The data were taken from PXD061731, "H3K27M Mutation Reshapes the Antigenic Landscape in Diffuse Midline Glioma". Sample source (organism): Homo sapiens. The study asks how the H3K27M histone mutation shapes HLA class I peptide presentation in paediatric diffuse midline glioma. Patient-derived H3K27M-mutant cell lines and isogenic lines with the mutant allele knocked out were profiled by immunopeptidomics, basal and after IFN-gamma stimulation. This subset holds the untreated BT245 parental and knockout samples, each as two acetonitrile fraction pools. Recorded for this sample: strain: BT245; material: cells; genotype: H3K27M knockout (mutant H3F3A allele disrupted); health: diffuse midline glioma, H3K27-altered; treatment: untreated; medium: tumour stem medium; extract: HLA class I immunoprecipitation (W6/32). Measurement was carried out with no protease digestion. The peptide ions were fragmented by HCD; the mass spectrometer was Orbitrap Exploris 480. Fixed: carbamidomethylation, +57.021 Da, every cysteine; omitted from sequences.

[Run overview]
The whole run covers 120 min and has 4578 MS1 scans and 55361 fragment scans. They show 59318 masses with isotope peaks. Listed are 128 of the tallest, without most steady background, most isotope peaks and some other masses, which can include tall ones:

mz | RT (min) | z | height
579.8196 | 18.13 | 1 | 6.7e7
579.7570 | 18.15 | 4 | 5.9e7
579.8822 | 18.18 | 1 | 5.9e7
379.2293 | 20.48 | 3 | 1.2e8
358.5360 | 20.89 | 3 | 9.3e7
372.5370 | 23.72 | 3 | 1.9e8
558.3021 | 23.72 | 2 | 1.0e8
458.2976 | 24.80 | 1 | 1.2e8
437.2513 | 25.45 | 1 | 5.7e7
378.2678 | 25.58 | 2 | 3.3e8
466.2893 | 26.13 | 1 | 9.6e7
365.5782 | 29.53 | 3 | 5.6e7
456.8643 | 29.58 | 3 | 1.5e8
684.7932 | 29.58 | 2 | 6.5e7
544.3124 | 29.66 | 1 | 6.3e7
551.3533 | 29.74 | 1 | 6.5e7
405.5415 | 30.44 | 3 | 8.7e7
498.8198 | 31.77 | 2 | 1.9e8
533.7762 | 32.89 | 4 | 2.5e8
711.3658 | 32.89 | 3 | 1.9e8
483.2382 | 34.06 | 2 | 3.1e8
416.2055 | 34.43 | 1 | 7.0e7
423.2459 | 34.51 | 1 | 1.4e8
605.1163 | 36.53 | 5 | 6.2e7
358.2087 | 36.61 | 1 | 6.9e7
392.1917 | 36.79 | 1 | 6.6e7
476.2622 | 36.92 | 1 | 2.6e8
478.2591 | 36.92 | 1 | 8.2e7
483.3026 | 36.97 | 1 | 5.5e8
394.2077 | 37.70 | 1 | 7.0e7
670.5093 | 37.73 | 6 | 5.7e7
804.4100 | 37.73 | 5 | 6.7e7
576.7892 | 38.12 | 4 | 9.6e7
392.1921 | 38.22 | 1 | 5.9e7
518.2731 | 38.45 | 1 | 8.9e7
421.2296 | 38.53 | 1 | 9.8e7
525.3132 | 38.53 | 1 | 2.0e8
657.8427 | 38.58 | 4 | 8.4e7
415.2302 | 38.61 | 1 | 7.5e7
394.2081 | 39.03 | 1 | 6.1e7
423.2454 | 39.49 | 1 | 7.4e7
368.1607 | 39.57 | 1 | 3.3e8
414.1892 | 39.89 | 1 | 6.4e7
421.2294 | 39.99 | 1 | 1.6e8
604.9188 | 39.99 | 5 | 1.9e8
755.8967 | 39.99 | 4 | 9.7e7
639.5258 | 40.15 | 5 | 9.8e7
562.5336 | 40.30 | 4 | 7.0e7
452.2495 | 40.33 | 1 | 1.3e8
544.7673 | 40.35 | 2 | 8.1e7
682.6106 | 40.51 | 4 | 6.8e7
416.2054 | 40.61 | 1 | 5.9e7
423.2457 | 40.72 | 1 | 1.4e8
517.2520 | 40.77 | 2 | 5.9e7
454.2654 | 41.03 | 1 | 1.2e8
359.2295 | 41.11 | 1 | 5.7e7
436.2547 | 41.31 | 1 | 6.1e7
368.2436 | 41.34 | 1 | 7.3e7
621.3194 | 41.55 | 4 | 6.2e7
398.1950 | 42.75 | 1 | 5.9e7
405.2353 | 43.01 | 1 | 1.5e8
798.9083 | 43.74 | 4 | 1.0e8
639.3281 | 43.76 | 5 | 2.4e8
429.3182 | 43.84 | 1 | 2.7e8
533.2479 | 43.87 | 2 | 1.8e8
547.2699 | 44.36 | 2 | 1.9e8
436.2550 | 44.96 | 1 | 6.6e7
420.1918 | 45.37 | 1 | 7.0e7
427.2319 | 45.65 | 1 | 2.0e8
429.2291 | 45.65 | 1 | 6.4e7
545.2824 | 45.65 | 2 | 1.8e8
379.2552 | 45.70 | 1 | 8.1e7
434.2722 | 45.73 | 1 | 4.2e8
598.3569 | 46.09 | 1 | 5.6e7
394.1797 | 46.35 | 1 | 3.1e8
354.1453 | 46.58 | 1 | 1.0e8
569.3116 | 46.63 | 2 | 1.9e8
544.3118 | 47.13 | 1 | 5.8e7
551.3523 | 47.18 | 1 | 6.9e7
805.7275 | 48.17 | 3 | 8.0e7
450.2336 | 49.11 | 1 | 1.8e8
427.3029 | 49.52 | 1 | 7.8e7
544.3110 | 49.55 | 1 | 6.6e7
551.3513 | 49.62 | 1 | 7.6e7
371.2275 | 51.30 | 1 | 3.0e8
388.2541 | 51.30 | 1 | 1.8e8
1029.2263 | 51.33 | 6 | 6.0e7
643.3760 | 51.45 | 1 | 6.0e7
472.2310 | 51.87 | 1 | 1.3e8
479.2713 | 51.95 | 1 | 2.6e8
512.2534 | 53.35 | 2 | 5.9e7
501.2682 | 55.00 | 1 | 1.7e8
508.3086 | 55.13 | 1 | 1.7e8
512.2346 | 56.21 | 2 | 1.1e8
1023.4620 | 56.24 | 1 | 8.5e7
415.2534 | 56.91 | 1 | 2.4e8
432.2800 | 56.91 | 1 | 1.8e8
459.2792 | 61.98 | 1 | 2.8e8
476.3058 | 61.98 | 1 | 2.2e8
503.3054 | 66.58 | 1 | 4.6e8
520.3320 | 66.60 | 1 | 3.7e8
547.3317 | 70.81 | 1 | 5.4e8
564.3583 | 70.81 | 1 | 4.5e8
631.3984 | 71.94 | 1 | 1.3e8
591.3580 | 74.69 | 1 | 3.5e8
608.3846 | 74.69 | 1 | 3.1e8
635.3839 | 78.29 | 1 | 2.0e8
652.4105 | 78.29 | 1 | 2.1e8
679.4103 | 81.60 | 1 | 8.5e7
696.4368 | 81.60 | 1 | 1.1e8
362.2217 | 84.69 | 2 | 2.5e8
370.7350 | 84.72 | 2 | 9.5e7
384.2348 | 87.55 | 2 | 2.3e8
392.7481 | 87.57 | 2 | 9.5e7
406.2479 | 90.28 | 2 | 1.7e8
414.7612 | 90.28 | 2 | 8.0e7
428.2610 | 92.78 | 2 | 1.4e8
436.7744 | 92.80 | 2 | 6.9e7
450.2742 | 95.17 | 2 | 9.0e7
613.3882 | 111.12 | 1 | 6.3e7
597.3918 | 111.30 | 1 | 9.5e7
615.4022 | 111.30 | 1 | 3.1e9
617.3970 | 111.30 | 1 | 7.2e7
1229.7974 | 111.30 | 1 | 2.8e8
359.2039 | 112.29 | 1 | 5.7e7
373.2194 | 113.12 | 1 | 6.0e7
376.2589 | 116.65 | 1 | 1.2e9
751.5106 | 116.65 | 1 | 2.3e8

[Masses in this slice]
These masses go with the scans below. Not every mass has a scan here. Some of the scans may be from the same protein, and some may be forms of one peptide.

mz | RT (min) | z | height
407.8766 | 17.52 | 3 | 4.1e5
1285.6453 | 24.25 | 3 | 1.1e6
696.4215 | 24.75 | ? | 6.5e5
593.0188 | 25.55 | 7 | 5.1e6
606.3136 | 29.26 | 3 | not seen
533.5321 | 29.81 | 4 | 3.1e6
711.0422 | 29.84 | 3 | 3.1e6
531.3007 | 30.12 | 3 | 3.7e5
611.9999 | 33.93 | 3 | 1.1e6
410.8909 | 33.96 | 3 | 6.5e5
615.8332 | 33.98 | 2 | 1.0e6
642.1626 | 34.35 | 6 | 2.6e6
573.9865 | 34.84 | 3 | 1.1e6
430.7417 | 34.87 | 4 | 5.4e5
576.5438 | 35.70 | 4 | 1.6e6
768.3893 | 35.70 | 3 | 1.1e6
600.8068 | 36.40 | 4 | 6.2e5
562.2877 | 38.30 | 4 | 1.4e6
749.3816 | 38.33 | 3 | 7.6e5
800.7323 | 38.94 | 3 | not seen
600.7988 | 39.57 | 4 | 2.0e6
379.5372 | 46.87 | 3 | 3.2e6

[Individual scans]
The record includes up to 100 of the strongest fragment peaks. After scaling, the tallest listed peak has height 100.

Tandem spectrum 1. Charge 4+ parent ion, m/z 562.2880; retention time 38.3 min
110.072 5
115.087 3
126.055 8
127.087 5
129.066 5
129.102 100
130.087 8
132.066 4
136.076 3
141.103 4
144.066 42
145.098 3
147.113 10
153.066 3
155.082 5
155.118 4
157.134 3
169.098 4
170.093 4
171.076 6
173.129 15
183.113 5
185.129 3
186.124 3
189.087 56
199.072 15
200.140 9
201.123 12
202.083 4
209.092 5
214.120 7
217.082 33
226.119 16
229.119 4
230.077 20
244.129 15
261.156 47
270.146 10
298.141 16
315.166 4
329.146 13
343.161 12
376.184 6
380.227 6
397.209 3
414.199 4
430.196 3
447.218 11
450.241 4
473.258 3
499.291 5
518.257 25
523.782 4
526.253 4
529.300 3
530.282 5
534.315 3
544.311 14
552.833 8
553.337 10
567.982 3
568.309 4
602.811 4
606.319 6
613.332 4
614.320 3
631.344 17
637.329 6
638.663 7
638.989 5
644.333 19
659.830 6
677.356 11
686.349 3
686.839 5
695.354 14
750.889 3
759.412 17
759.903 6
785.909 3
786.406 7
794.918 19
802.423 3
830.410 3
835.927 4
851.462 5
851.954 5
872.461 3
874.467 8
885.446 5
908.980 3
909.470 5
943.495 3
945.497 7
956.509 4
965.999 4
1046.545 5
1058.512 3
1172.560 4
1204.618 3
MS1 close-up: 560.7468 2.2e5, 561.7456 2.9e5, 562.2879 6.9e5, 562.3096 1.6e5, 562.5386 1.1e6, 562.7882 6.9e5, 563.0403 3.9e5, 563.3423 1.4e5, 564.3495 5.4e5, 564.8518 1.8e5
Interpretation: DTVNDIAKANGTTADKIAADNK
Match probability: 0.99
Protein: Immunoglobulin G-binding protein A (spa, P38507, Staphylococcus aureus), a common contaminant
Labelled peaks:
- y1-18, 129.10
- y1-17, 130.09
- y1, 147.11
- internal-IA-28, 157.13
- internal-TV-28, 173.13
- internal-TV-18, 183.11
- internal-IA, 185.13
- internal-VN-28, 186.12
- a2, 189.09
- b2-18, 199.07
- internal-AK, 200.14
- internal-TV, 201.12
- internal-ND-28, 202.08
- internal-VN, 214.12
- b2, 217.08
- internal-DI, 229.12
- internal-ND, 230.08
- y2-17, 244.13
- y2, 261.16
- b3-18, 298.14
- internal-TVN, 315.17
- internal-VND, 329.15
- internal-NDI, 343.16
- y3, 376.18
- y7^2, 380.23
- internal-NDIA, 414.20
- b4, 430.20
- y4, 447.22
- y9^2, 473.26
- y5, 518.26
- y10^2, 523.78
- y16^3, 530.28
- y17^3, 567.98
- y12^2, 602.81
- y18^3, 606.32
- y6-18, 613.33
- y6-17, 614.32
- y6, 631.34
- y19^3, 644.33
- y13^2, 659.83
- y20^3, 677.36
- y14-18^2, 686.35
- b14^2, 686.84
- y14^2, 695.35
- y15-17^2, 750.89
- y15^2, 759.41
- y16-18^2, 785.91
- y16-17^2, 786.41
- y16^2, 794.92
- y17^2, 851.46
- y8, 874.47
- y18^2, 908.98
- y9, 945.50
- y19^2, 966.00
- y10, 1046.55
- y12, 1204.62

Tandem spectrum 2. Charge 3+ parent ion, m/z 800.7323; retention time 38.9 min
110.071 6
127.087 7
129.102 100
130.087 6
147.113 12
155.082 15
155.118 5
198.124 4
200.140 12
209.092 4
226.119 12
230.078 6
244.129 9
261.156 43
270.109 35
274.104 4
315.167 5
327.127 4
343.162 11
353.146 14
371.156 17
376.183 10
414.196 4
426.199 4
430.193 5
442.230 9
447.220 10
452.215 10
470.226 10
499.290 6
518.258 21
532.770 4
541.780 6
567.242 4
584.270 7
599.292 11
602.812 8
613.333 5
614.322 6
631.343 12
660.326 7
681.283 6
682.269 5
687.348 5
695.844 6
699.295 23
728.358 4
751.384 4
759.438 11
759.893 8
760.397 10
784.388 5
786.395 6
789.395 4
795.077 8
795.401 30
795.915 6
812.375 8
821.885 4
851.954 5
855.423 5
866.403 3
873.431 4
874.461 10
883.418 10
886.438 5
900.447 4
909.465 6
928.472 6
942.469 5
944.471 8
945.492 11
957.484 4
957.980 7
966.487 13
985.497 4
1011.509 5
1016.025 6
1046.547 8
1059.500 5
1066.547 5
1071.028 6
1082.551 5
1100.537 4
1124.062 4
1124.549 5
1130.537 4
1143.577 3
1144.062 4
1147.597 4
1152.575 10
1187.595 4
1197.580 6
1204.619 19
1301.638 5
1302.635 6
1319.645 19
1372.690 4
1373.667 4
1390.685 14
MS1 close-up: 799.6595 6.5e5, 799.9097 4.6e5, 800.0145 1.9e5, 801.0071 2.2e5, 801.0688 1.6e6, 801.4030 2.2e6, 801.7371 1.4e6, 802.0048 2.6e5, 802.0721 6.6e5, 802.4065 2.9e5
Compared with scan 1, the neutral mass is about 154.05 Da heavier. The peaks in common include scan 1's y3, y4, y5, y6, y8, y10, y12 and y12^2.
Interpretation: PGDTVNDIAKANGTTADKIAADNK
Match probability: 0.90
Protein: Immunoglobulin G-binding protein A (spa, P38507, Staphylococcus aureus), a common contaminant
Labelled peaks:
- a2, 127.09
- y1-18, 129.10
- y1-17, 130.09
- y1, 147.11
- b2, 155.08
- internal-AK, 200.14
- internal-ND, 230.08
- y2-17, 244.13
- y2, 261.16
- b3, 270.11
- internal-GDT, 274.10
- internal-TVN, 315.17
- a4, 343.16
- b4-18, 353.15
- b4, 371.16
- y3, 376.18
- internal-NDIA, 414.20
- y4-17, 430.19
- a5, 442.23
- y4, 447.22
- b5-18, 452.22
- b5, 470.23
- y5, 518.26
- b11-18^2, 532.77
- b11^2, 541.78
- b6-17, 567.24
- b6, 584.27
- y12^2, 602.81
- y6-18, 613.33
- y6, 631.34
- b7-18, 681.28
- b7-17, 682.27
- b7, 699.30
- b15^2, 728.36
- y7, 759.44
- a8, 784.39
- b8, 812.38
- a9, 855.42
- y8, 874.46
- b9, 883.42
- y9-17, 928.47
- y19-17^2, 957.48
- y19-17^2 13C, 957.98
- b10, 1011.51
- y10, 1046.55
- b11, 1082.55
- y11, 1147.60
- y12-17, 1187.60
- y12, 1204.62
- y13-17, 1301.64
- y13-17 13C, 1302.64

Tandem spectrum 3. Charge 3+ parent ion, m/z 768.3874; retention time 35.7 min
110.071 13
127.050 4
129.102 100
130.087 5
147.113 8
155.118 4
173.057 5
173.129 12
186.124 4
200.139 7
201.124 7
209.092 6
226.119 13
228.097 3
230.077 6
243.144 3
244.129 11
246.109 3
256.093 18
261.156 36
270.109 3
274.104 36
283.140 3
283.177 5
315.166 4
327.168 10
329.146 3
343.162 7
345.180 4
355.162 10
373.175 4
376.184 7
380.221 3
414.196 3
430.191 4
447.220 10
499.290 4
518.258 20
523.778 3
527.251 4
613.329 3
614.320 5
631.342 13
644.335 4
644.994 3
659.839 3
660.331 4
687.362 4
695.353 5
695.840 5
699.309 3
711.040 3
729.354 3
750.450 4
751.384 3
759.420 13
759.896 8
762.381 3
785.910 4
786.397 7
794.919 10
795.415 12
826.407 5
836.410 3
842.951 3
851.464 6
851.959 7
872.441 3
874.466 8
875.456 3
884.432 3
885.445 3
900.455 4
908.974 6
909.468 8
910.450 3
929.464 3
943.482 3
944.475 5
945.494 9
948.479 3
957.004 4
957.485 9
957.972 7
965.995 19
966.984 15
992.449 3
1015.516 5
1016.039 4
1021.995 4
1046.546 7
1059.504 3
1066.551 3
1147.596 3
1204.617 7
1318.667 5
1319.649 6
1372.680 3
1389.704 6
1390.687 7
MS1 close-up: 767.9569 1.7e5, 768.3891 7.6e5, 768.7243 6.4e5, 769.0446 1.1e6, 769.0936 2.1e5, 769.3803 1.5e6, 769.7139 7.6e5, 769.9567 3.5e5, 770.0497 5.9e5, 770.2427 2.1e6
Against scan 1, this peptide measures about 57.02 Da heavier. The peaks in common include scan 1's y10^2, y12, y13^2, y14^2, y16^2, y17^2, y18^2 and y19^2. Moved by the same mass: scan 1's b2 to 274.10 (b3 here).
Interpretation: GDTVNDIAKANGTTADKIAADNK
Match probability: 0.99
Protein: Immunoglobulin G-binding protein A (spa, P38507, Staphylococcus aureus), a common contaminant
Labelled peaks:
- y1-18, 129.10
- y1-17, 130.09
- y1, 147.11
- b2, 173.06
- internal-TV-28, 173.13
- internal-AK, 200.14
- internal-TV, 201.12
- internal-ND, 230.08
- y2-18, 243.14
- y2-17, 244.13
- a3, 246.11
- b3-18, 256.09
- y2, 261.16
- b3, 274.10
- internal-TVN, 315.17
- internal-VND, 329.15
- internal-NDI, 343.16
- a4, 345.18
- b4-18, 355.16
- b4, 373.18
- y3, 376.18
- y7^2, 380.22
- internal-NDIA, 414.20
- y4-17, 430.19
- y4, 447.22
- y5, 518.26
- y10^2, 523.78
- y6-18, 613.33
- y6-17, 614.32
- y6, 631.34
- y13^2, 659.84
- y14^2, 695.35
- y21^3, 711.04
- p-18^3, 762.38
- y16-18^2, 785.91
- y16-17^2, 786.40
- y16^2, 794.92
- y16^2 13C, 795.42
- y17-17^2, 842.95
- y17^2, 851.46
- y17^2 13C, 851.96
- y8, 874.47
- y18-17^2, 900.46
- y18^2, 908.97
- y18^2 13C, 909.47
- y9, 945.49
- y19-17^2, 957.49
- y19^2, 966.00
- b21^2, 1022.00
- y10, 1046.55
- y11, 1147.60
- y12, 1204.62
- y13, 1318.67
- y14-17, 1372.68
- y14, 1389.70

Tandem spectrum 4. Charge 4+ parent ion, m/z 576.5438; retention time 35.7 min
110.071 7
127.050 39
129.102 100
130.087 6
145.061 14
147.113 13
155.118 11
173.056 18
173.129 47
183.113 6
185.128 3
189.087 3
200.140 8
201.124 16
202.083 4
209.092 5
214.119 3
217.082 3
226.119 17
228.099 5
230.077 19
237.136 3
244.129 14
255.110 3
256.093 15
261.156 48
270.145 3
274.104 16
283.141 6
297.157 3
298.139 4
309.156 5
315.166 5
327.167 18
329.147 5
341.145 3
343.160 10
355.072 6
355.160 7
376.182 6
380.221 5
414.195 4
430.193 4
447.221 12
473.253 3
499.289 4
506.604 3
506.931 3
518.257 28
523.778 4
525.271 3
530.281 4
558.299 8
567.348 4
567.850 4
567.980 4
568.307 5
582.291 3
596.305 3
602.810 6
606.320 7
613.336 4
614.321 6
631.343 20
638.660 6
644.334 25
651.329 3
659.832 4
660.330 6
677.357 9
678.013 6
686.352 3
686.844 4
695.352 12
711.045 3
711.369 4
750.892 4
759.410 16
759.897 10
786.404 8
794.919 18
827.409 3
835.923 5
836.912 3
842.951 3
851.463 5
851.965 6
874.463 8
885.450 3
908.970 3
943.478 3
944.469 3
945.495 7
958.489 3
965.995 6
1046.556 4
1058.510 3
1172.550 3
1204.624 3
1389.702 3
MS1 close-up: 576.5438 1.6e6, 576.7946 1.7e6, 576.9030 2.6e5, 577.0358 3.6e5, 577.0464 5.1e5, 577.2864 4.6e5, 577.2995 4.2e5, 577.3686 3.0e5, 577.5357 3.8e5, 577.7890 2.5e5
The same neutral mass as scan 3, at another charge and at about the same time. The peaks in common include scan 3's y13^2, y14, y14^2, y16^2, y17^2, y18^2, y19^2 and y21^3.
Interpretation: GDTVNDIAKANGTTADKIAADNK
Match probability: 0.99
Protein: Immunoglobulin G-binding protein A (spa, P38507, Staphylococcus aureus), a common contaminant
Labelled peaks:
- y1-18, 129.10
- y1-17, 130.09
- a2, 145.06
- y1, 147.11
- b2, 173.06
- internal-TV-28, 173.13
- internal-TV-18, 183.11
- internal-IA, 185.13
- internal-DT-28, 189.09
- internal-AK, 200.14
- internal-TV, 201.12
- internal-ND-28, 202.08
- internal-VN, 214.12
- internal-DT, 217.08
- internal-ND, 230.08
- y2-17, 244.13
- b3-18, 256.09
- y2, 261.16
- b3, 274.10
- internal-TVN-18, 297.16
- internal-TVN, 315.17
- internal-VND, 329.15
- internal-NDI, 343.16
- b4-18, 355.16
- y3, 376.18
- y7^2, 380.22
- y4-17, 430.19
- y4, 447.22
- y9^2, 473.25
- y15^3, 506.60
- y5, 518.26
- y10^2, 523.78
- y16^3, 530.28
- y17^3, 567.98
- y12^2, 602.81
- y18^3, 606.32
- y6-18, 613.34
- y6-17, 614.32
- y6, 631.34
- y19^3, 644.33
- y13-17^2, 651.33
- y13^2, 659.83
- y13^2 13C, 660.33
- y20^3, 677.36
- y14-18^2, 686.35
- y14-17^2, 686.84
- y14^2, 695.35
- y21^3, 711.05
- y15-17^2, 750.89
- y15^2, 759.41
- y16-17^2, 786.40
- y16^2, 794.92
- b17^2, 836.91
- y17-17^2, 842.95
- y17^2, 851.46
- y17^2 13C, 851.97
- y8, 874.46
- y18^2, 908.97
- y9, 945.50
- y19^2, 966.00
- y10, 1046.56
- y12, 1204.62
- y14, 1389.70

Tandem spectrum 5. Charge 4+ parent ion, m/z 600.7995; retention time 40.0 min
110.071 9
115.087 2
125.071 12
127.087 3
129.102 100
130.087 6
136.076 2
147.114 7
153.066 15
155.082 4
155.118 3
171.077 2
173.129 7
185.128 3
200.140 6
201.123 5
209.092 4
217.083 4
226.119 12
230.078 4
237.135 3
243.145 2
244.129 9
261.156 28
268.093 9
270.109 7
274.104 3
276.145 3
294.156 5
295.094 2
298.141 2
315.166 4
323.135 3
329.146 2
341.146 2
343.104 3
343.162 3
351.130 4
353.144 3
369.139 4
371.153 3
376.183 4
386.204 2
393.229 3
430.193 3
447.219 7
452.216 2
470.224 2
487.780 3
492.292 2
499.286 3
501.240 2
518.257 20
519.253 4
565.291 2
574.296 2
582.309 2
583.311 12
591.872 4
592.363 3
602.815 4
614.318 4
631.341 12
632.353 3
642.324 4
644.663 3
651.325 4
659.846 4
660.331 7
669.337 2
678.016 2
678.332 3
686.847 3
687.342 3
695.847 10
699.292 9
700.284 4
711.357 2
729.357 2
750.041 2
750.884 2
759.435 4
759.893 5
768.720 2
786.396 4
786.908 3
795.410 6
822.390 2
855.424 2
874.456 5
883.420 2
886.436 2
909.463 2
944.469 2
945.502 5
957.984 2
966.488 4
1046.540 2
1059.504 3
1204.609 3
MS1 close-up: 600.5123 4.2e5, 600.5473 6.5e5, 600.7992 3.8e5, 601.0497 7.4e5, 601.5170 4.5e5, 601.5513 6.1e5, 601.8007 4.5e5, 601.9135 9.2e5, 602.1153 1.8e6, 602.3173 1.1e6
The same neutral mass as scan 2, in a different charge state. Shared peaks include scan 2's y4, y5, y6, y7, y8, y10, y12 and y12^2.
Interpretation: PGDTVNDIAKANGTTADKIAADNK
Match probability: 0.90
Protein: Immunoglobulin G-binding protein A (spa, P38507, Staphylococcus aureus), a common contaminant
Labelled peaks:
- a2, 127.09
- y1-18, 129.10
- y1-17, 130.09
- y1, 147.11
- b2, 155.08
- y2-18, 243.15
- y2-17, 244.13
- y2, 261.16
- b3, 270.11
- internal-GDT, 274.10
- internal-TVN, 315.17
- internal-VND, 329.15
- a4, 343.16
- b4-18, 353.14
- b4, 371.15
- y3, 376.18
- y4-17, 430.19
- y4, 447.22
- b5-18, 452.22
- b5, 470.22
- y5-17, 501.24
- y5, 518.26
- y11-18^2, 565.29
- y11^2, 574.30
- y12^2, 602.82
- y6-17, 614.32
- y6, 631.34
- y13-17^2, 651.33
- y13^2, 659.85
- y14-17^2, 686.85
- b7, 699.29
- y15-17^2, 750.88
- y7, 759.44
- y16-17^2, 786.40
- a9, 855.42
- y8, 874.46
- b9, 883.42
- y9, 945.50
- y10, 1046.54
- y12, 1204.61

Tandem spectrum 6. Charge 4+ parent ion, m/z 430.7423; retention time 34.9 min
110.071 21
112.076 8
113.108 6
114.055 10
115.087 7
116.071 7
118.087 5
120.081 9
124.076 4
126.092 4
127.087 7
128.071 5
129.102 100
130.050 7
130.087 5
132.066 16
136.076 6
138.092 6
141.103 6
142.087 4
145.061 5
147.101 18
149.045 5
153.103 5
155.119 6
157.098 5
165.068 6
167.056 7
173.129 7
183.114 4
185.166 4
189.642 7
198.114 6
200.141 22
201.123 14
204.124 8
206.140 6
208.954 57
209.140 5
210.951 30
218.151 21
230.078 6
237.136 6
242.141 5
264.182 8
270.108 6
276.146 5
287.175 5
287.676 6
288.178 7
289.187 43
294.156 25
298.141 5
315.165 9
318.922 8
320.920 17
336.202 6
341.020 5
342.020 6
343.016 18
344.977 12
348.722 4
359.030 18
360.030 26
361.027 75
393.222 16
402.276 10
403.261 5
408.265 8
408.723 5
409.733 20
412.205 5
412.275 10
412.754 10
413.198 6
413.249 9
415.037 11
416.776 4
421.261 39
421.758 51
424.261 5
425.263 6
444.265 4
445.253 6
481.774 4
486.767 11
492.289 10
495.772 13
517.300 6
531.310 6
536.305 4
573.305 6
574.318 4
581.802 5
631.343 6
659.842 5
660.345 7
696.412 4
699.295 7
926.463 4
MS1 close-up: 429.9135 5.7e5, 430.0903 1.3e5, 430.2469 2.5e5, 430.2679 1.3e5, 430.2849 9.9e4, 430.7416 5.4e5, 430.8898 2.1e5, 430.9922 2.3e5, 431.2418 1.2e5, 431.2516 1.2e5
Interpretation: GVHVVKPGDTVNDIAKA
Match probability: 0.99
Protein: Immunoglobulin G-binding protein A (spa, P38507, Staphylococcus aureus), a common contaminant
Labelled peaks:
- imm(H), 110.07
- a2, 129.10
- b2, 157.10
- y2-18, 200.14
- y2-17, 201.12
- y2, 218.15
- internal-PGD, 270.11
- b3-18, 276.15
- y3, 289.19
- b3, 294.16
- internal-TVN, 315.17
- internal-VHV, 336.20
- b4, 393.22
- y4, 402.28
- b9^2, 445.25
- b10-18^2, 486.77
- b5, 492.29
- b10^2, 495.77
- y5, 517.30
- b11-18^2, 536.31
- y6, 631.34
- b13^2, 659.84
- b13^2 13C, 660.35

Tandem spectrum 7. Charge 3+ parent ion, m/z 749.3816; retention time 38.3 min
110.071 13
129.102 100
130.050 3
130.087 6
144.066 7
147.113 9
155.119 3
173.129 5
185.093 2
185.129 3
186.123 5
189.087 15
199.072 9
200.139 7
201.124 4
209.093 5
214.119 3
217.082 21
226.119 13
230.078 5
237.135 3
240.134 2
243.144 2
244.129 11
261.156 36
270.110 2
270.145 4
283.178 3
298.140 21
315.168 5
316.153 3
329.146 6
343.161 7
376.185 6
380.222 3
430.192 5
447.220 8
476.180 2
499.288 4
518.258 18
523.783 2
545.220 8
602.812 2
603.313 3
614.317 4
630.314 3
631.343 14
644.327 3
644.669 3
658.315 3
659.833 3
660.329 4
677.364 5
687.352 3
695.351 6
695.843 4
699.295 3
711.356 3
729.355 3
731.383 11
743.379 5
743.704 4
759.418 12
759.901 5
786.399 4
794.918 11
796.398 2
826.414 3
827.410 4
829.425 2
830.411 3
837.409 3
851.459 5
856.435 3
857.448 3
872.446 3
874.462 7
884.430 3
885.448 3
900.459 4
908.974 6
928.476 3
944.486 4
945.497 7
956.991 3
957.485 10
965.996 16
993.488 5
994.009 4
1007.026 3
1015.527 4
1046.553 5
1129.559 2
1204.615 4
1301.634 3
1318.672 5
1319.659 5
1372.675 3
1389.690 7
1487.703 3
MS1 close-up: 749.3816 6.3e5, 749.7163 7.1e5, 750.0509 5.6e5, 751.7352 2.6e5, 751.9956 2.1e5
Same neutral mass as scan 1, at another charge and at about the same time. The peaks in common include that scan's y12, y12^2, y13^2, y14^2, y16^2, y17^2, y18^2 and y19^2.
Interpretation: DTVNDIAKANGTTADKIAADNK
Match probability: 0.99
Protein: Immunoglobulin G-binding protein A (spa, P38507, Staphylococcus aureus), a common contaminant
Labelled peaks:
- y1-18, 129.10
- y1-17, 130.09
- y1, 147.11
- internal-TV-28, 173.13
- internal-IA, 185.13
- internal-VN-28, 186.12
- a2, 189.09
- b2-18, 199.07
- internal-AK, 200.14
- internal-TV, 201.12
- internal-VN, 214.12
- b2, 217.08
- internal-ND, 230.08
- y2-18, 243.14
- y2-17, 244.13
- y2, 261.16
- b3-18, 298.14
- internal-TVN, 315.17
- b3, 316.15
- internal-VND, 329.15
- internal-NDI, 343.16
- y3, 376.19
- y7^2, 380.22
- b4, 430.19
- y4, 447.22
- y5, 518.26
- y10^2, 523.78
- b5, 545.22
- y12^2, 602.81
- y12^2 13C, 603.31
- y6-17, 614.32
- a6, 630.31
- y6, 631.34
- b6, 658.32
- y13^2, 659.83
- y13^2 13C, 660.33
- y14^2, 695.35
- p-18^3, 743.38
- p-17^3, 743.70
- y16-17^2, 786.40
- y16^2, 794.92
- y17^2, 851.46
- b17-17^2, 856.44
- b8, 857.45
- y8, 874.46
- b18^2, 900.46
- y18^2, 908.97
- b9, 928.48
- y9, 945.50
- y19-18^2, 956.99
- y19-17^2, 957.49
- y19^2, 966.00
- b20^2, 993.49
- y20-17^2, 1007.03
- y20^2, 1015.53
- y10, 1046.55
- y12, 1204.62
- b13, 1301.63
- y13, 1318.67
- b14, 1372.68
- y14, 1389.69
- b15, 1487.70

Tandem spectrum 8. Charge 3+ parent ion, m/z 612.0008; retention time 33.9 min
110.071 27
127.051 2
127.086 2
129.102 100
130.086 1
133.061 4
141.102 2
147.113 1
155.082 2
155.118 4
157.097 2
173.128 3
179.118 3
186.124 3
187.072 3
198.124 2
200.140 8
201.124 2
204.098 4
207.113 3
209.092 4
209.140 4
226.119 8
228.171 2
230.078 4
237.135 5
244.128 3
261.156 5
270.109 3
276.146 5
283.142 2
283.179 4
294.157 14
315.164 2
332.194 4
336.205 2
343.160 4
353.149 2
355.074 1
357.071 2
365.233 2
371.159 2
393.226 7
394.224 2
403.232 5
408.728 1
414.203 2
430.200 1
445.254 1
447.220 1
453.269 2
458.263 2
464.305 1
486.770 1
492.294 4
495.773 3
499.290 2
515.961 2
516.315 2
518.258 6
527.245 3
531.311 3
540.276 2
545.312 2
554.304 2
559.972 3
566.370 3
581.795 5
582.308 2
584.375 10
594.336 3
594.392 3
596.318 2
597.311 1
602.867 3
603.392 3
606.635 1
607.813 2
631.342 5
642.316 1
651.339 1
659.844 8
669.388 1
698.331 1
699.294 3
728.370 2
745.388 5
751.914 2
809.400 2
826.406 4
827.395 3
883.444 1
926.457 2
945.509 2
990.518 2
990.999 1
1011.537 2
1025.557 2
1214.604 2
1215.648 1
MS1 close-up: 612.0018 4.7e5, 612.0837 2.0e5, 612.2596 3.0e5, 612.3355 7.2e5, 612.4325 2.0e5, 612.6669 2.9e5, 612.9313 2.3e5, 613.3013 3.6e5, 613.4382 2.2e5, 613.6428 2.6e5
Compared with scan 6, this peptide measures about 114.04 Da heavier. Recurring here: that scan's b2, b3, b4, b5, b9^2, b10^2 and b13^2. Shifted by that mass: that scan's y2 to 332.19 (y3 here), y3 to 403.23 (y4 here), y4 to 516.32 (y5 here), y5 to 631.34 (y6 here), y6 to 745.39 (y7 here).
Interpretation: GVHVVKPGDTVNDIAKAN
Match probability: 0.99
Protein: Immunoglobulin G-binding protein A (spa, P38507, Staphylococcus aureus), a common contaminant
Labelled peaks:
- imm(H), 110.07
- internal-PG-28, 127.09
- a2, 129.10
- y1, 133.06
- internal-PG, 155.08
- b2, 157.10
- internal-TV-28, 173.13
- y2-17, 187.07
- internal-AK, 200.14
- internal-TV, 201.12
- y2, 204.10
- internal-VH-28, 209.14
- internal-VK, 228.17
- internal-ND, 230.08
- internal-VH, 237.14
- internal-PGD, 270.11
- b3-18, 276.15
- internal-KPG, 283.18
- b3, 294.16
- y3-17, 315.16
- y3, 332.19
- internal-VHV, 336.21
- internal-NDI, 343.16
- a4, 365.23
- internal-PGDT, 371.16
- b4, 393.23
- y4, 403.23
- internal-NDIA, 414.20
- b9^2, 445.25
- b10-18^2, 486.77
- b5, 492.29
- b10^2, 495.77
- y5-17, 499.29
- y5, 516.32
- b11^2, 545.31
- y16^3, 559.97
- y6, 631.34
- b13^2, 659.84
- y7, 745.39
- y9, 945.51
- y12, 1214.60

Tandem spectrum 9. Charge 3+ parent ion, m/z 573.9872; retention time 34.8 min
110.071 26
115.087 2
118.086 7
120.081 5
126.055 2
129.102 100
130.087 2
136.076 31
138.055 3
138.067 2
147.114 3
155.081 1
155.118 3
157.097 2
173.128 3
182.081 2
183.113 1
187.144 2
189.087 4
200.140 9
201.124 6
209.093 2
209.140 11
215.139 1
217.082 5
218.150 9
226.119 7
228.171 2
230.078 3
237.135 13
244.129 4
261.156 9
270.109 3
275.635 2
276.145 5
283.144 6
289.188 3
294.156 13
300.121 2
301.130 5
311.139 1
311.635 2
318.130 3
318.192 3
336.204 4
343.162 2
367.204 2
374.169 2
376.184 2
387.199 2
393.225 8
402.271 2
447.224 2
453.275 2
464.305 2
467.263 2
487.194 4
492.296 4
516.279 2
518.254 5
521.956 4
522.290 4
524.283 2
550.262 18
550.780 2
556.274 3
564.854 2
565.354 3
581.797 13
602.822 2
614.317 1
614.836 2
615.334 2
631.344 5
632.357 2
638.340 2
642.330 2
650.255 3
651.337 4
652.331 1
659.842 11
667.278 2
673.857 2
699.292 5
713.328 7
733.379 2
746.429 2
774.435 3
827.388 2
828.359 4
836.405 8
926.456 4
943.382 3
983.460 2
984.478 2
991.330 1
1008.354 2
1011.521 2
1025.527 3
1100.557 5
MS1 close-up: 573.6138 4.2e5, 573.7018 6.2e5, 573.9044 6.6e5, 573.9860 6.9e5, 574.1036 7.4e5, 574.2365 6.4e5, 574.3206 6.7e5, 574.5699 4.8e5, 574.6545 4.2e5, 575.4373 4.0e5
The same neutral mass as scan 6, at another charge and at about the same time. Recurring here: that scan's b3, b4, b5, b13^2, y2, y3, y4 and y6.
Interpretation: GVHVVKPGDTVNDIAKA
Match probability: 0.99
Protein: Immunoglobulin G-binding protein A (spa, P38507, Staphylococcus aureus), a common contaminant
Labelled peaks:
- imm(H), 110.07
- a2, 129.10
- b2, 157.10
- y2-18, 200.14
- y2-17, 201.12
- y2, 218.15
- internal-PGD, 270.11
- b3-18, 276.15
- y3, 289.19
- b3, 294.16
- internal-VHV, 336.20
- internal-NDI, 343.16
- b4, 393.23
- y4, 402.27
- b5, 492.30
- y15^3, 521.96
- y15^3 13C, 522.29
- y11^2, 550.78
- y6-17, 614.32
- y12^2, 614.84
- y12^2 13C, 615.33
- y6, 631.34
- b13^2, 659.84
- y11, 1100.56

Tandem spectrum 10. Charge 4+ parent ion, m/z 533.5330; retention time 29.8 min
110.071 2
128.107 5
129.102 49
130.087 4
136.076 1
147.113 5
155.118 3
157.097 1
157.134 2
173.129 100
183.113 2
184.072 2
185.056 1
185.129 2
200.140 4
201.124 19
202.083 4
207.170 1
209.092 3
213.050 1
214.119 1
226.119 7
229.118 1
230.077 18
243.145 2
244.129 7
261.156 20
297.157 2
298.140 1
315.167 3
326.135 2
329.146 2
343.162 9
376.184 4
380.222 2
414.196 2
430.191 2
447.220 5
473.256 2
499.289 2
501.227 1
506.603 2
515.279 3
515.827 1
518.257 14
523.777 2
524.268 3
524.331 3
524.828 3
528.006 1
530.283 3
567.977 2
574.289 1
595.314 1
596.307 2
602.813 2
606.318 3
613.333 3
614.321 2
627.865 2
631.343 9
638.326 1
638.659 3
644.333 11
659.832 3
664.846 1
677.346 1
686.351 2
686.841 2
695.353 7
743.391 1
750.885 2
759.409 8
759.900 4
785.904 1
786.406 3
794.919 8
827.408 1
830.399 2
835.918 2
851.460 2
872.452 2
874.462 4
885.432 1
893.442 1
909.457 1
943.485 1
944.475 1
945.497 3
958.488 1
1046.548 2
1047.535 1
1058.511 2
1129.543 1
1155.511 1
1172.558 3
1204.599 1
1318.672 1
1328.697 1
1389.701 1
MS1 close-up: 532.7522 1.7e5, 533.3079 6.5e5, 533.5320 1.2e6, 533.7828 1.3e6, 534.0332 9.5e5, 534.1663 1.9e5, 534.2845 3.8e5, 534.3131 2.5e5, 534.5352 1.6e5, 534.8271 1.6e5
Against scan 1, the neutral mass is about 115.02 Da lighter. The peaks in common include scan 1's y14^2, y15^2, y16^2, y16^3, y17^2, y17^3, y18^3 and y19^3.
Interpretation: TVNDIAKANGTTADKIAADNK
Match probability: 0.99
Protein: Immunoglobulin G-binding protein A (spa, P38507, Staphylococcus aureus), a common contaminant
Labelled peaks:
- y1-18, 129.10
- y1-17, 130.09
- y1, 147.11
- internal-IA-28, 157.13
- a2, 173.13
- b2-18, 183.11
- internal-IA, 185.13
- internal-AK, 200.14
- b2, 201.12
- internal-ND-28, 202.08
- internal-VN, 214.12
- internal-DI, 229.12
- internal-ND, 230.08
- y2-18, 243.15
- y2-17, 244.13
- y2, 261.16
- b3-18, 297.16
- b3-17, 298.14
- b3, 315.17
- internal-VND, 329.15
- internal-NDI, 343.16
- y3, 376.18
- y7^2, 380.22
- internal-NDIA, 414.20
- b4, 430.19
- y4, 447.22
- y9^2, 473.26
- y5-17, 501.23
- y15^3, 506.60
- y5, 518.26
- y10^2, 523.78
- y16^3, 530.28
- y17^3, 567.98
- b6-18, 596.31
- y12^2, 602.81
- y18^3, 606.32
- y6-18, 613.33
- b6, 614.32
- y6, 631.34
- y19^3, 644.33
- y13^2, 659.83
- y14-18^2, 686.35
- b14^2, 686.84
- y14^2, 695.35
- b15^2, 750.89
- y15^2, 759.41
- y16-17^2, 786.41
- y16^2, 794.92
- y17^2, 851.46
- y8, 874.46
- y9, 945.50
- y10, 1046.55
- y13, 1318.67
- y14, 1389.70

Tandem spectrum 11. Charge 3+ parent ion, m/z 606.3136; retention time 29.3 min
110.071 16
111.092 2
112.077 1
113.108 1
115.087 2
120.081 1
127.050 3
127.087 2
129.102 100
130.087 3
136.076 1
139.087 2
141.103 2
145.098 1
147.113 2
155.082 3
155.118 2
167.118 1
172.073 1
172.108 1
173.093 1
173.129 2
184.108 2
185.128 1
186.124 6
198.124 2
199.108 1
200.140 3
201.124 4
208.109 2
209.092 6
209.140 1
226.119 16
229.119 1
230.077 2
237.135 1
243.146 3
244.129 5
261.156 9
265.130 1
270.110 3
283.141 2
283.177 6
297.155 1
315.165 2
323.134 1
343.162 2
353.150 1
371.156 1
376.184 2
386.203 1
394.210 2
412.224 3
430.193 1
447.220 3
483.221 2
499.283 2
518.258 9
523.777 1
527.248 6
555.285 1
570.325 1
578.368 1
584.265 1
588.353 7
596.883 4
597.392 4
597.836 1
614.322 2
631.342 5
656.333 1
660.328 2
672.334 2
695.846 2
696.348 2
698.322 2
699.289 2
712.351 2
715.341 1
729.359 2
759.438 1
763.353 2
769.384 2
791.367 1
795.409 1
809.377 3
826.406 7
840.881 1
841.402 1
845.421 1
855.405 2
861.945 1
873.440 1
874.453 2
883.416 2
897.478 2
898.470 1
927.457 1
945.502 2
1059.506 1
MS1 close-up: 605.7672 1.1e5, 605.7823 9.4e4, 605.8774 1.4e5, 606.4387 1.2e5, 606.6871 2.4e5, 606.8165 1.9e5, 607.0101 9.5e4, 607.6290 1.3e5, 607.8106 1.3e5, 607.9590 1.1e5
Compared with scan 10, the neutral mass is about 314.18 Da lighter. The peaks in common include scan 10's y1, y2, y3, y4, y5, y6, y9 and y10^2.
Interpretation: DIAKANGTTADKIAADNK
Match probability: 0.90
Protein: Immunoglobulin G-binding protein A (spa, P38507, Staphylococcus aureus), a common contaminant
Labelled peaks:
- y1-18, 129.10
- y1-17, 130.09
- y1, 147.11
- a2, 201.12
- b2, 229.12
- y2-18, 243.15
- y2-17, 244.13
- y2, 261.16
- y3, 376.18
- b8^2, 386.20
- y4-17, 430.19
- y4, 447.22
- b5, 499.28
- y5, 518.26
- y10^2, 523.78
- y6, 631.34
- y7, 759.44
- y9, 945.50

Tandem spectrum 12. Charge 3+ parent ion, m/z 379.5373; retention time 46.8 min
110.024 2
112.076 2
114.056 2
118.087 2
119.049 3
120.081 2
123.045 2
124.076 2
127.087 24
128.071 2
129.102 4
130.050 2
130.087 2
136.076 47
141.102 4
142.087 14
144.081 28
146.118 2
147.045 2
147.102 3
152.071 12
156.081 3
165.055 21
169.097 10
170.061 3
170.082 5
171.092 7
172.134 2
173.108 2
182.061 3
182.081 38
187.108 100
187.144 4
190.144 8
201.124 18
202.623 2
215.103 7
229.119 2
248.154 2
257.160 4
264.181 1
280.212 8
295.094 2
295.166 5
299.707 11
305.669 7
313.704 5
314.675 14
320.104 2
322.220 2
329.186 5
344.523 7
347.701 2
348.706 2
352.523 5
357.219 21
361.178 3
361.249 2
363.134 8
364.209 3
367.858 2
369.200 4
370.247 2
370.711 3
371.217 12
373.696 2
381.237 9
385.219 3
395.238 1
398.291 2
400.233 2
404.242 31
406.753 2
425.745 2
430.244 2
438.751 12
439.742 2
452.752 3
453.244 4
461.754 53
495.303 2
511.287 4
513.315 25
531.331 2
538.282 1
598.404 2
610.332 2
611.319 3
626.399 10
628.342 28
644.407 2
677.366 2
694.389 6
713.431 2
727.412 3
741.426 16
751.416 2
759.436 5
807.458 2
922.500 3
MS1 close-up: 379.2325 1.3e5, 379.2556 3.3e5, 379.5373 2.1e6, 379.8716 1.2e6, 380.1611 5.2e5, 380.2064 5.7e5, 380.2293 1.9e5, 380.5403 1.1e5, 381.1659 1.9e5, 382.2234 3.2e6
Interpretation: DVDIRKDLY
Match probability: 0.99
Protein: Actin, cytoplasmic 2 (ACTG1, P63261) (or a close relative)
Labelled peaks:
- imm(Y), 136.08
- y1, 182.08
- a2, 187.11
- b2, 215.10
- y2, 295.17
- y5^2, 347.70
- b6^2, 364.21
- internal-DIR, 385.22
- y6-18^2, 395.24
- internal-IRK, 398.29
- internal-RKD, 400.23
- y6^2, 404.24
- y7-18^2, 452.75
- y7-17^2, 453.24
- y7^2, 461.75
- y8^2, 511.29
- internal-DIRK, 513.32
- y4, 538.28
- y5-17, 677.37
- y5, 694.39
- b6, 727.41
- y7, 922.50

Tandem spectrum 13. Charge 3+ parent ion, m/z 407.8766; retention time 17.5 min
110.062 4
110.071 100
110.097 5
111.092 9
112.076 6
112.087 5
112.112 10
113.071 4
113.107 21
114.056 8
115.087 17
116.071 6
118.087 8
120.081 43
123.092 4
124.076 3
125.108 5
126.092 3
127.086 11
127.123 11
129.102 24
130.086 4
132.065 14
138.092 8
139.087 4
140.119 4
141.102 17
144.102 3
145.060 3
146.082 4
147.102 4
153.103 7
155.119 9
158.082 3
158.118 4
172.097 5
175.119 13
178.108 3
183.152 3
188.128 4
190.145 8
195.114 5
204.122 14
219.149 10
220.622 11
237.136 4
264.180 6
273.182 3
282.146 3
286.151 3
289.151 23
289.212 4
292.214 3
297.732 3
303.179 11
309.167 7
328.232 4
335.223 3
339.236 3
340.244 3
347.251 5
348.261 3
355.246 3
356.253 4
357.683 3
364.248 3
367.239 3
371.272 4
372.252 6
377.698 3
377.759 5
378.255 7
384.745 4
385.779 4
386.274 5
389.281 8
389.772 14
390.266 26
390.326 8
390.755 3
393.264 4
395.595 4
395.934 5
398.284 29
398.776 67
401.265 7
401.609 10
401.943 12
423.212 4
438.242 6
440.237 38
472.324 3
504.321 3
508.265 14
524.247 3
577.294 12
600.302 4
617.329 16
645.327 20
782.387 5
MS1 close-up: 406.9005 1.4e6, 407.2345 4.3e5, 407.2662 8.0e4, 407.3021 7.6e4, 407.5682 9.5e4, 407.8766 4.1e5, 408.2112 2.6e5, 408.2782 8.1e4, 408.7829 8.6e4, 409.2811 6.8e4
Interpretation: RFFGHHHQR
Match probability: 0.99
Protein: Zinc finger MYND domain-containing protein 11 (ZMYND11, Q15326)
Labelled peaks:
- imm(H), 110.07
- imm(R-17), 112.09
- imm(F), 120.08
- y1, 175.12
- y3^2, 220.62
- y2-17, 286.15
- y4^2, 289.15
- y2, 303.18
- y5^2, 357.68
- y3-17, 423.21
- y3, 440.24
- b4, 508.27
- b8^2, 524.25
- y4, 577.29
- a5, 617.33
- b5, 645.33
- b6, 782.39

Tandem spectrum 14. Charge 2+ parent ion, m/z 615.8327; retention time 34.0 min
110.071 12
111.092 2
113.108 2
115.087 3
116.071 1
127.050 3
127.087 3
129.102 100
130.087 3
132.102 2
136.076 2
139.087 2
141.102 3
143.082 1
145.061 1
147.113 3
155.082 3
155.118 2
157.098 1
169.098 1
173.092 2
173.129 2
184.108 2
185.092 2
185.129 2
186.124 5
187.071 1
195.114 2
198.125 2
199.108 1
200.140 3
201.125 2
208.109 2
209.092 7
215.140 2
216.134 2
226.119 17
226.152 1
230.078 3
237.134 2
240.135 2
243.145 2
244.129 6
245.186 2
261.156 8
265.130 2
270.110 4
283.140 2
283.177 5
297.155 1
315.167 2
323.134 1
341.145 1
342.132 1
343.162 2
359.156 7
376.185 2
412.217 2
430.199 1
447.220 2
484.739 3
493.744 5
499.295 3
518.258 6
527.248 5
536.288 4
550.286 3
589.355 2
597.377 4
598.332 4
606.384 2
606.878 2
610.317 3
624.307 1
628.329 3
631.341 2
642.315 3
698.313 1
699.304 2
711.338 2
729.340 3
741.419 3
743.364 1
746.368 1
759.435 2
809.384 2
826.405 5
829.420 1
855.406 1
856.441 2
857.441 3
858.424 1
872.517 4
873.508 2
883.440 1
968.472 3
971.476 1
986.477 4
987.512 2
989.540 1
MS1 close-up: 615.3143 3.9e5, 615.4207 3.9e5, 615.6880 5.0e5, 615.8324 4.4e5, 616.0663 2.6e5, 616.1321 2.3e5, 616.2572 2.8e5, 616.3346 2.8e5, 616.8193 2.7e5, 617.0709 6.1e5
Interpretation: KDDPSVSKEIL
Match probability: 0.99
Protein: Immunoglobulin G-binding protein A (spa, P38507, Staphylococcus aureus), a common contaminant
Labelled peaks:
- y1, 132.10
- a2, 216.13
- b2-18, 226.12
- b2, 244.13
- y2, 245.19
- b3-18, 341.15
- b3-17, 342.13
- b3, 359.16
- b9-18^2, 484.74
- b9^2, 493.74
- b10^2, 550.29
- y5, 589.36
- b6-18, 624.31
- internal-PSVSKE, 628.33
- b6, 642.32
- b7-18, 711.34
- b7, 729.34
- b8, 857.44
- y8, 872.52
- b9-18, 968.47
- b9, 986.48

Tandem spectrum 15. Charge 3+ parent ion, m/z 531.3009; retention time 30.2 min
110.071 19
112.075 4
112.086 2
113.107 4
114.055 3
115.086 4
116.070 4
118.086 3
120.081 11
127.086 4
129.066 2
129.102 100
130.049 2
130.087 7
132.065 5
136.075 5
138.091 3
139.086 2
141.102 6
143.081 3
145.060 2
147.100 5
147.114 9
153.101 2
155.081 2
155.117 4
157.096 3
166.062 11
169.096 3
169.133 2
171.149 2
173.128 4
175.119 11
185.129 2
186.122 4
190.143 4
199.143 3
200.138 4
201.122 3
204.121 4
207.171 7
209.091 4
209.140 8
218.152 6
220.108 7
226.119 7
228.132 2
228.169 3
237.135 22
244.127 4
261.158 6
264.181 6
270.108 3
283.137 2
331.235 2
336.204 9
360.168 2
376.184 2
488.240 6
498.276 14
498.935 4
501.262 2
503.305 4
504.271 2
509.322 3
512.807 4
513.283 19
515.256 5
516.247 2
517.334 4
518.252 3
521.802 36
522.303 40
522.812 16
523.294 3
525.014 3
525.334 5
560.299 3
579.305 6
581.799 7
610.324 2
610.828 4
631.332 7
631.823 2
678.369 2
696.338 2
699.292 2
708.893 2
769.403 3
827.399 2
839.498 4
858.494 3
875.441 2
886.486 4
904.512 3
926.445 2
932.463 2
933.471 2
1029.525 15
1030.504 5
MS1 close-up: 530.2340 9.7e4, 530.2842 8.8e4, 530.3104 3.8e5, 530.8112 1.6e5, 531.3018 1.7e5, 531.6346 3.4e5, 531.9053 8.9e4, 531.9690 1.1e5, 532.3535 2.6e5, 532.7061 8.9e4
Interpretation: VHVVKPGDTVNDIAK
Match probability: 0.99
Protein: Immunoglobulin G-binding protein A (spa, P38507, Staphylococcus aureus), a common contaminant
Labelled peaks:
- imm(H), 110.07
- y1-18, 129.10
- y1-17, 130.09
- y1, 147.11
- y2-18, 200.14
- y2-17, 201.12
- a2, 209.14
- y2, 218.15
- b2, 237.14
- internal-PGD, 270.11
- y3, 331.24
- b3, 336.20
- y14^3, 498.28
- y10^2, 515.26
- y5, 560.30
- y11^2, 579.31
- b12^2, 631.33
- y13^2, 678.37
- y8, 875.44
- y9, 932.46
- y9 13C, 933.47
- y10, 1029.53

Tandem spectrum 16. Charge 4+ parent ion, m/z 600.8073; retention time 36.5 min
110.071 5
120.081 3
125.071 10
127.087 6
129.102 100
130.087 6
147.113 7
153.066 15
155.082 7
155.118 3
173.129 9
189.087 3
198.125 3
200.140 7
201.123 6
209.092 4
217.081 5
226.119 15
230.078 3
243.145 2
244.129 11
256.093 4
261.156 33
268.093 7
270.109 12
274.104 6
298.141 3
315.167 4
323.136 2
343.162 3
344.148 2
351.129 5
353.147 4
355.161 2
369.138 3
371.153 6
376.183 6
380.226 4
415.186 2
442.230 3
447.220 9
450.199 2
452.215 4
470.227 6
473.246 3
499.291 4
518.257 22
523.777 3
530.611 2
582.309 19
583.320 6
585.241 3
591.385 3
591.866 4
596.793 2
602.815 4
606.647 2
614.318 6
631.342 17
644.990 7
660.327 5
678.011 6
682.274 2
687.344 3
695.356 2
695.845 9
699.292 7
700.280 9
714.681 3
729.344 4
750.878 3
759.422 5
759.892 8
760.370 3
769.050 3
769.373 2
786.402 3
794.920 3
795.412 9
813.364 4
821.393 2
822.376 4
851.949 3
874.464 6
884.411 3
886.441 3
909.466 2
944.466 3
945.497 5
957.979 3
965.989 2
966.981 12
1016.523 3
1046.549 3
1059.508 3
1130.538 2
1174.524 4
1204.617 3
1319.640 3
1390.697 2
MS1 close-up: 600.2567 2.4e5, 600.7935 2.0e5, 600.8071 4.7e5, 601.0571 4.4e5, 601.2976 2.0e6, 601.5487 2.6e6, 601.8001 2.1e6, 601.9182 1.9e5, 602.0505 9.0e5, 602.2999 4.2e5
Same neutral mass as scan 2, at another charge, but 2 min earlier. Recurring here: scan 2's y3, y4, y5, y6, y8, y10, y12 and y12^2.
Interpretation: PGDTVNDIAKANGTTADKIAADNK
Match probability: 0.99
Protein: Immunoglobulin G-binding protein A (spa, P38507, Staphylococcus aureus), a common contaminant
Labelled peaks:
- a2, 127.09
- y1-18, 129.10
- y1-17, 130.09
- y1, 147.11
- b2, 155.08
- y2-18, 243.15
- y2-17, 244.13
- internal-GDT-18, 256.09
- y2, 261.16
- b3, 270.11
- internal-GDT, 274.10
- internal-TVN, 315.17
- a4, 343.16
- b4-18, 353.15
- b4, 371.15
- y3, 376.18
- y7^2, 380.23
- a5, 442.23
- y4, 447.22
- b5-18, 452.22
- b5, 470.23
- y5, 518.26
- y10^2, 523.78
- y12^2, 602.82
- y6-17, 614.32
- y6, 631.34
- b7-17, 682.27
- y14^2, 695.36
- b7, 699.29
- y15-17^2, 750.88
- y16-17^2, 786.40
- y16^2, 794.92
- b17^2, 821.39
- y8, 874.46
- y9, 945.50
- y19^2, 965.99
- y10, 1046.55
- y12, 1204.62

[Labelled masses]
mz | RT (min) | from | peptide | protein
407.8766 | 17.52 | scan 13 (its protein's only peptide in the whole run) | RFFGHHHQR | ZMYND11 (rests on one peptide)
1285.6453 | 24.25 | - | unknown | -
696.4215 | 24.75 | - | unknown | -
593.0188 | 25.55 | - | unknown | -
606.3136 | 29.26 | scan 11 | DIAKANGTTADKIAADNK | spa of Staphylococcus aureus, a contaminant
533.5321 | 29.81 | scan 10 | TVNDIAKANGTTADKIAADNK | spa of Staphylococcus aureus, a contaminant
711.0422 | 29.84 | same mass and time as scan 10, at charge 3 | TVNDIAKANGTTADKIAADNK | spa of Staphylococcus aureus, a contaminant
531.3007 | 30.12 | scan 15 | VHVVKPGDTVNDIAK | spa of Staphylococcus aureus, a contaminant
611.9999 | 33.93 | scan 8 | GVHVVKPGDTVNDIAKAN | spa of Staphylococcus aureus, a contaminant
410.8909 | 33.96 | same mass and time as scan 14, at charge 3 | KDDPSVSKEIL | spa of Staphylococcus aureus, a contaminant
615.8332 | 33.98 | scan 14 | KDDPSVSKEIL | spa of Staphylococcus aureus, a contaminant
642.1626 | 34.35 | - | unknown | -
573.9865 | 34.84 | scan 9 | GVHVVKPGDTVNDIAKA | spa of Staphylococcus aureus, a contaminant
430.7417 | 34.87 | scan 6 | GVHVVKPGDTVNDIAKA | spa of Staphylococcus aureus, a contaminant
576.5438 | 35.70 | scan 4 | GDTVNDIAKANGTTADKIAADNK | spa of Staphylococcus aureus, a contaminant
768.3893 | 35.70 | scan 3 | GDTVNDIAKANGTTADKIAADNK | spa of Staphylococcus aureus, a contaminant
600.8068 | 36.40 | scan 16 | PGDTVNDIAKANGTTADKIAADNK | spa of Staphylococcus aureus, a contaminant
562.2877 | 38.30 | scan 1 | DTVNDIAKANGTTADKIAADNK | spa of Staphylococcus aureus, a contaminant
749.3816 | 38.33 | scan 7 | DTVNDIAKANGTTADKIAADNK | spa of Staphylococcus aureus, a contaminant
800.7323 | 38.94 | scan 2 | PGDTVNDIAKANGTTADKIAADNK | spa of Staphylococcus aureus, a contaminant
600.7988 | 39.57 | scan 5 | PGDTVNDIAKANGTTADKIAADNK | spa of Staphylococcus aureus, a contaminant
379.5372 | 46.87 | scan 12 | DVDIRKDLY | ACTG1 (or a close relative)

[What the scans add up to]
- Scans 1, 2, 3, 4, 5, 6, 7, 8, 9, 10, 11, 14, 15 and 16: 9 peptides of Immunoglobulin G-binding protein A (spa, P38507, Staphylococcus aureus), a common contaminant. These scans cover residues 304-314 and 413-442 of its 508 residues.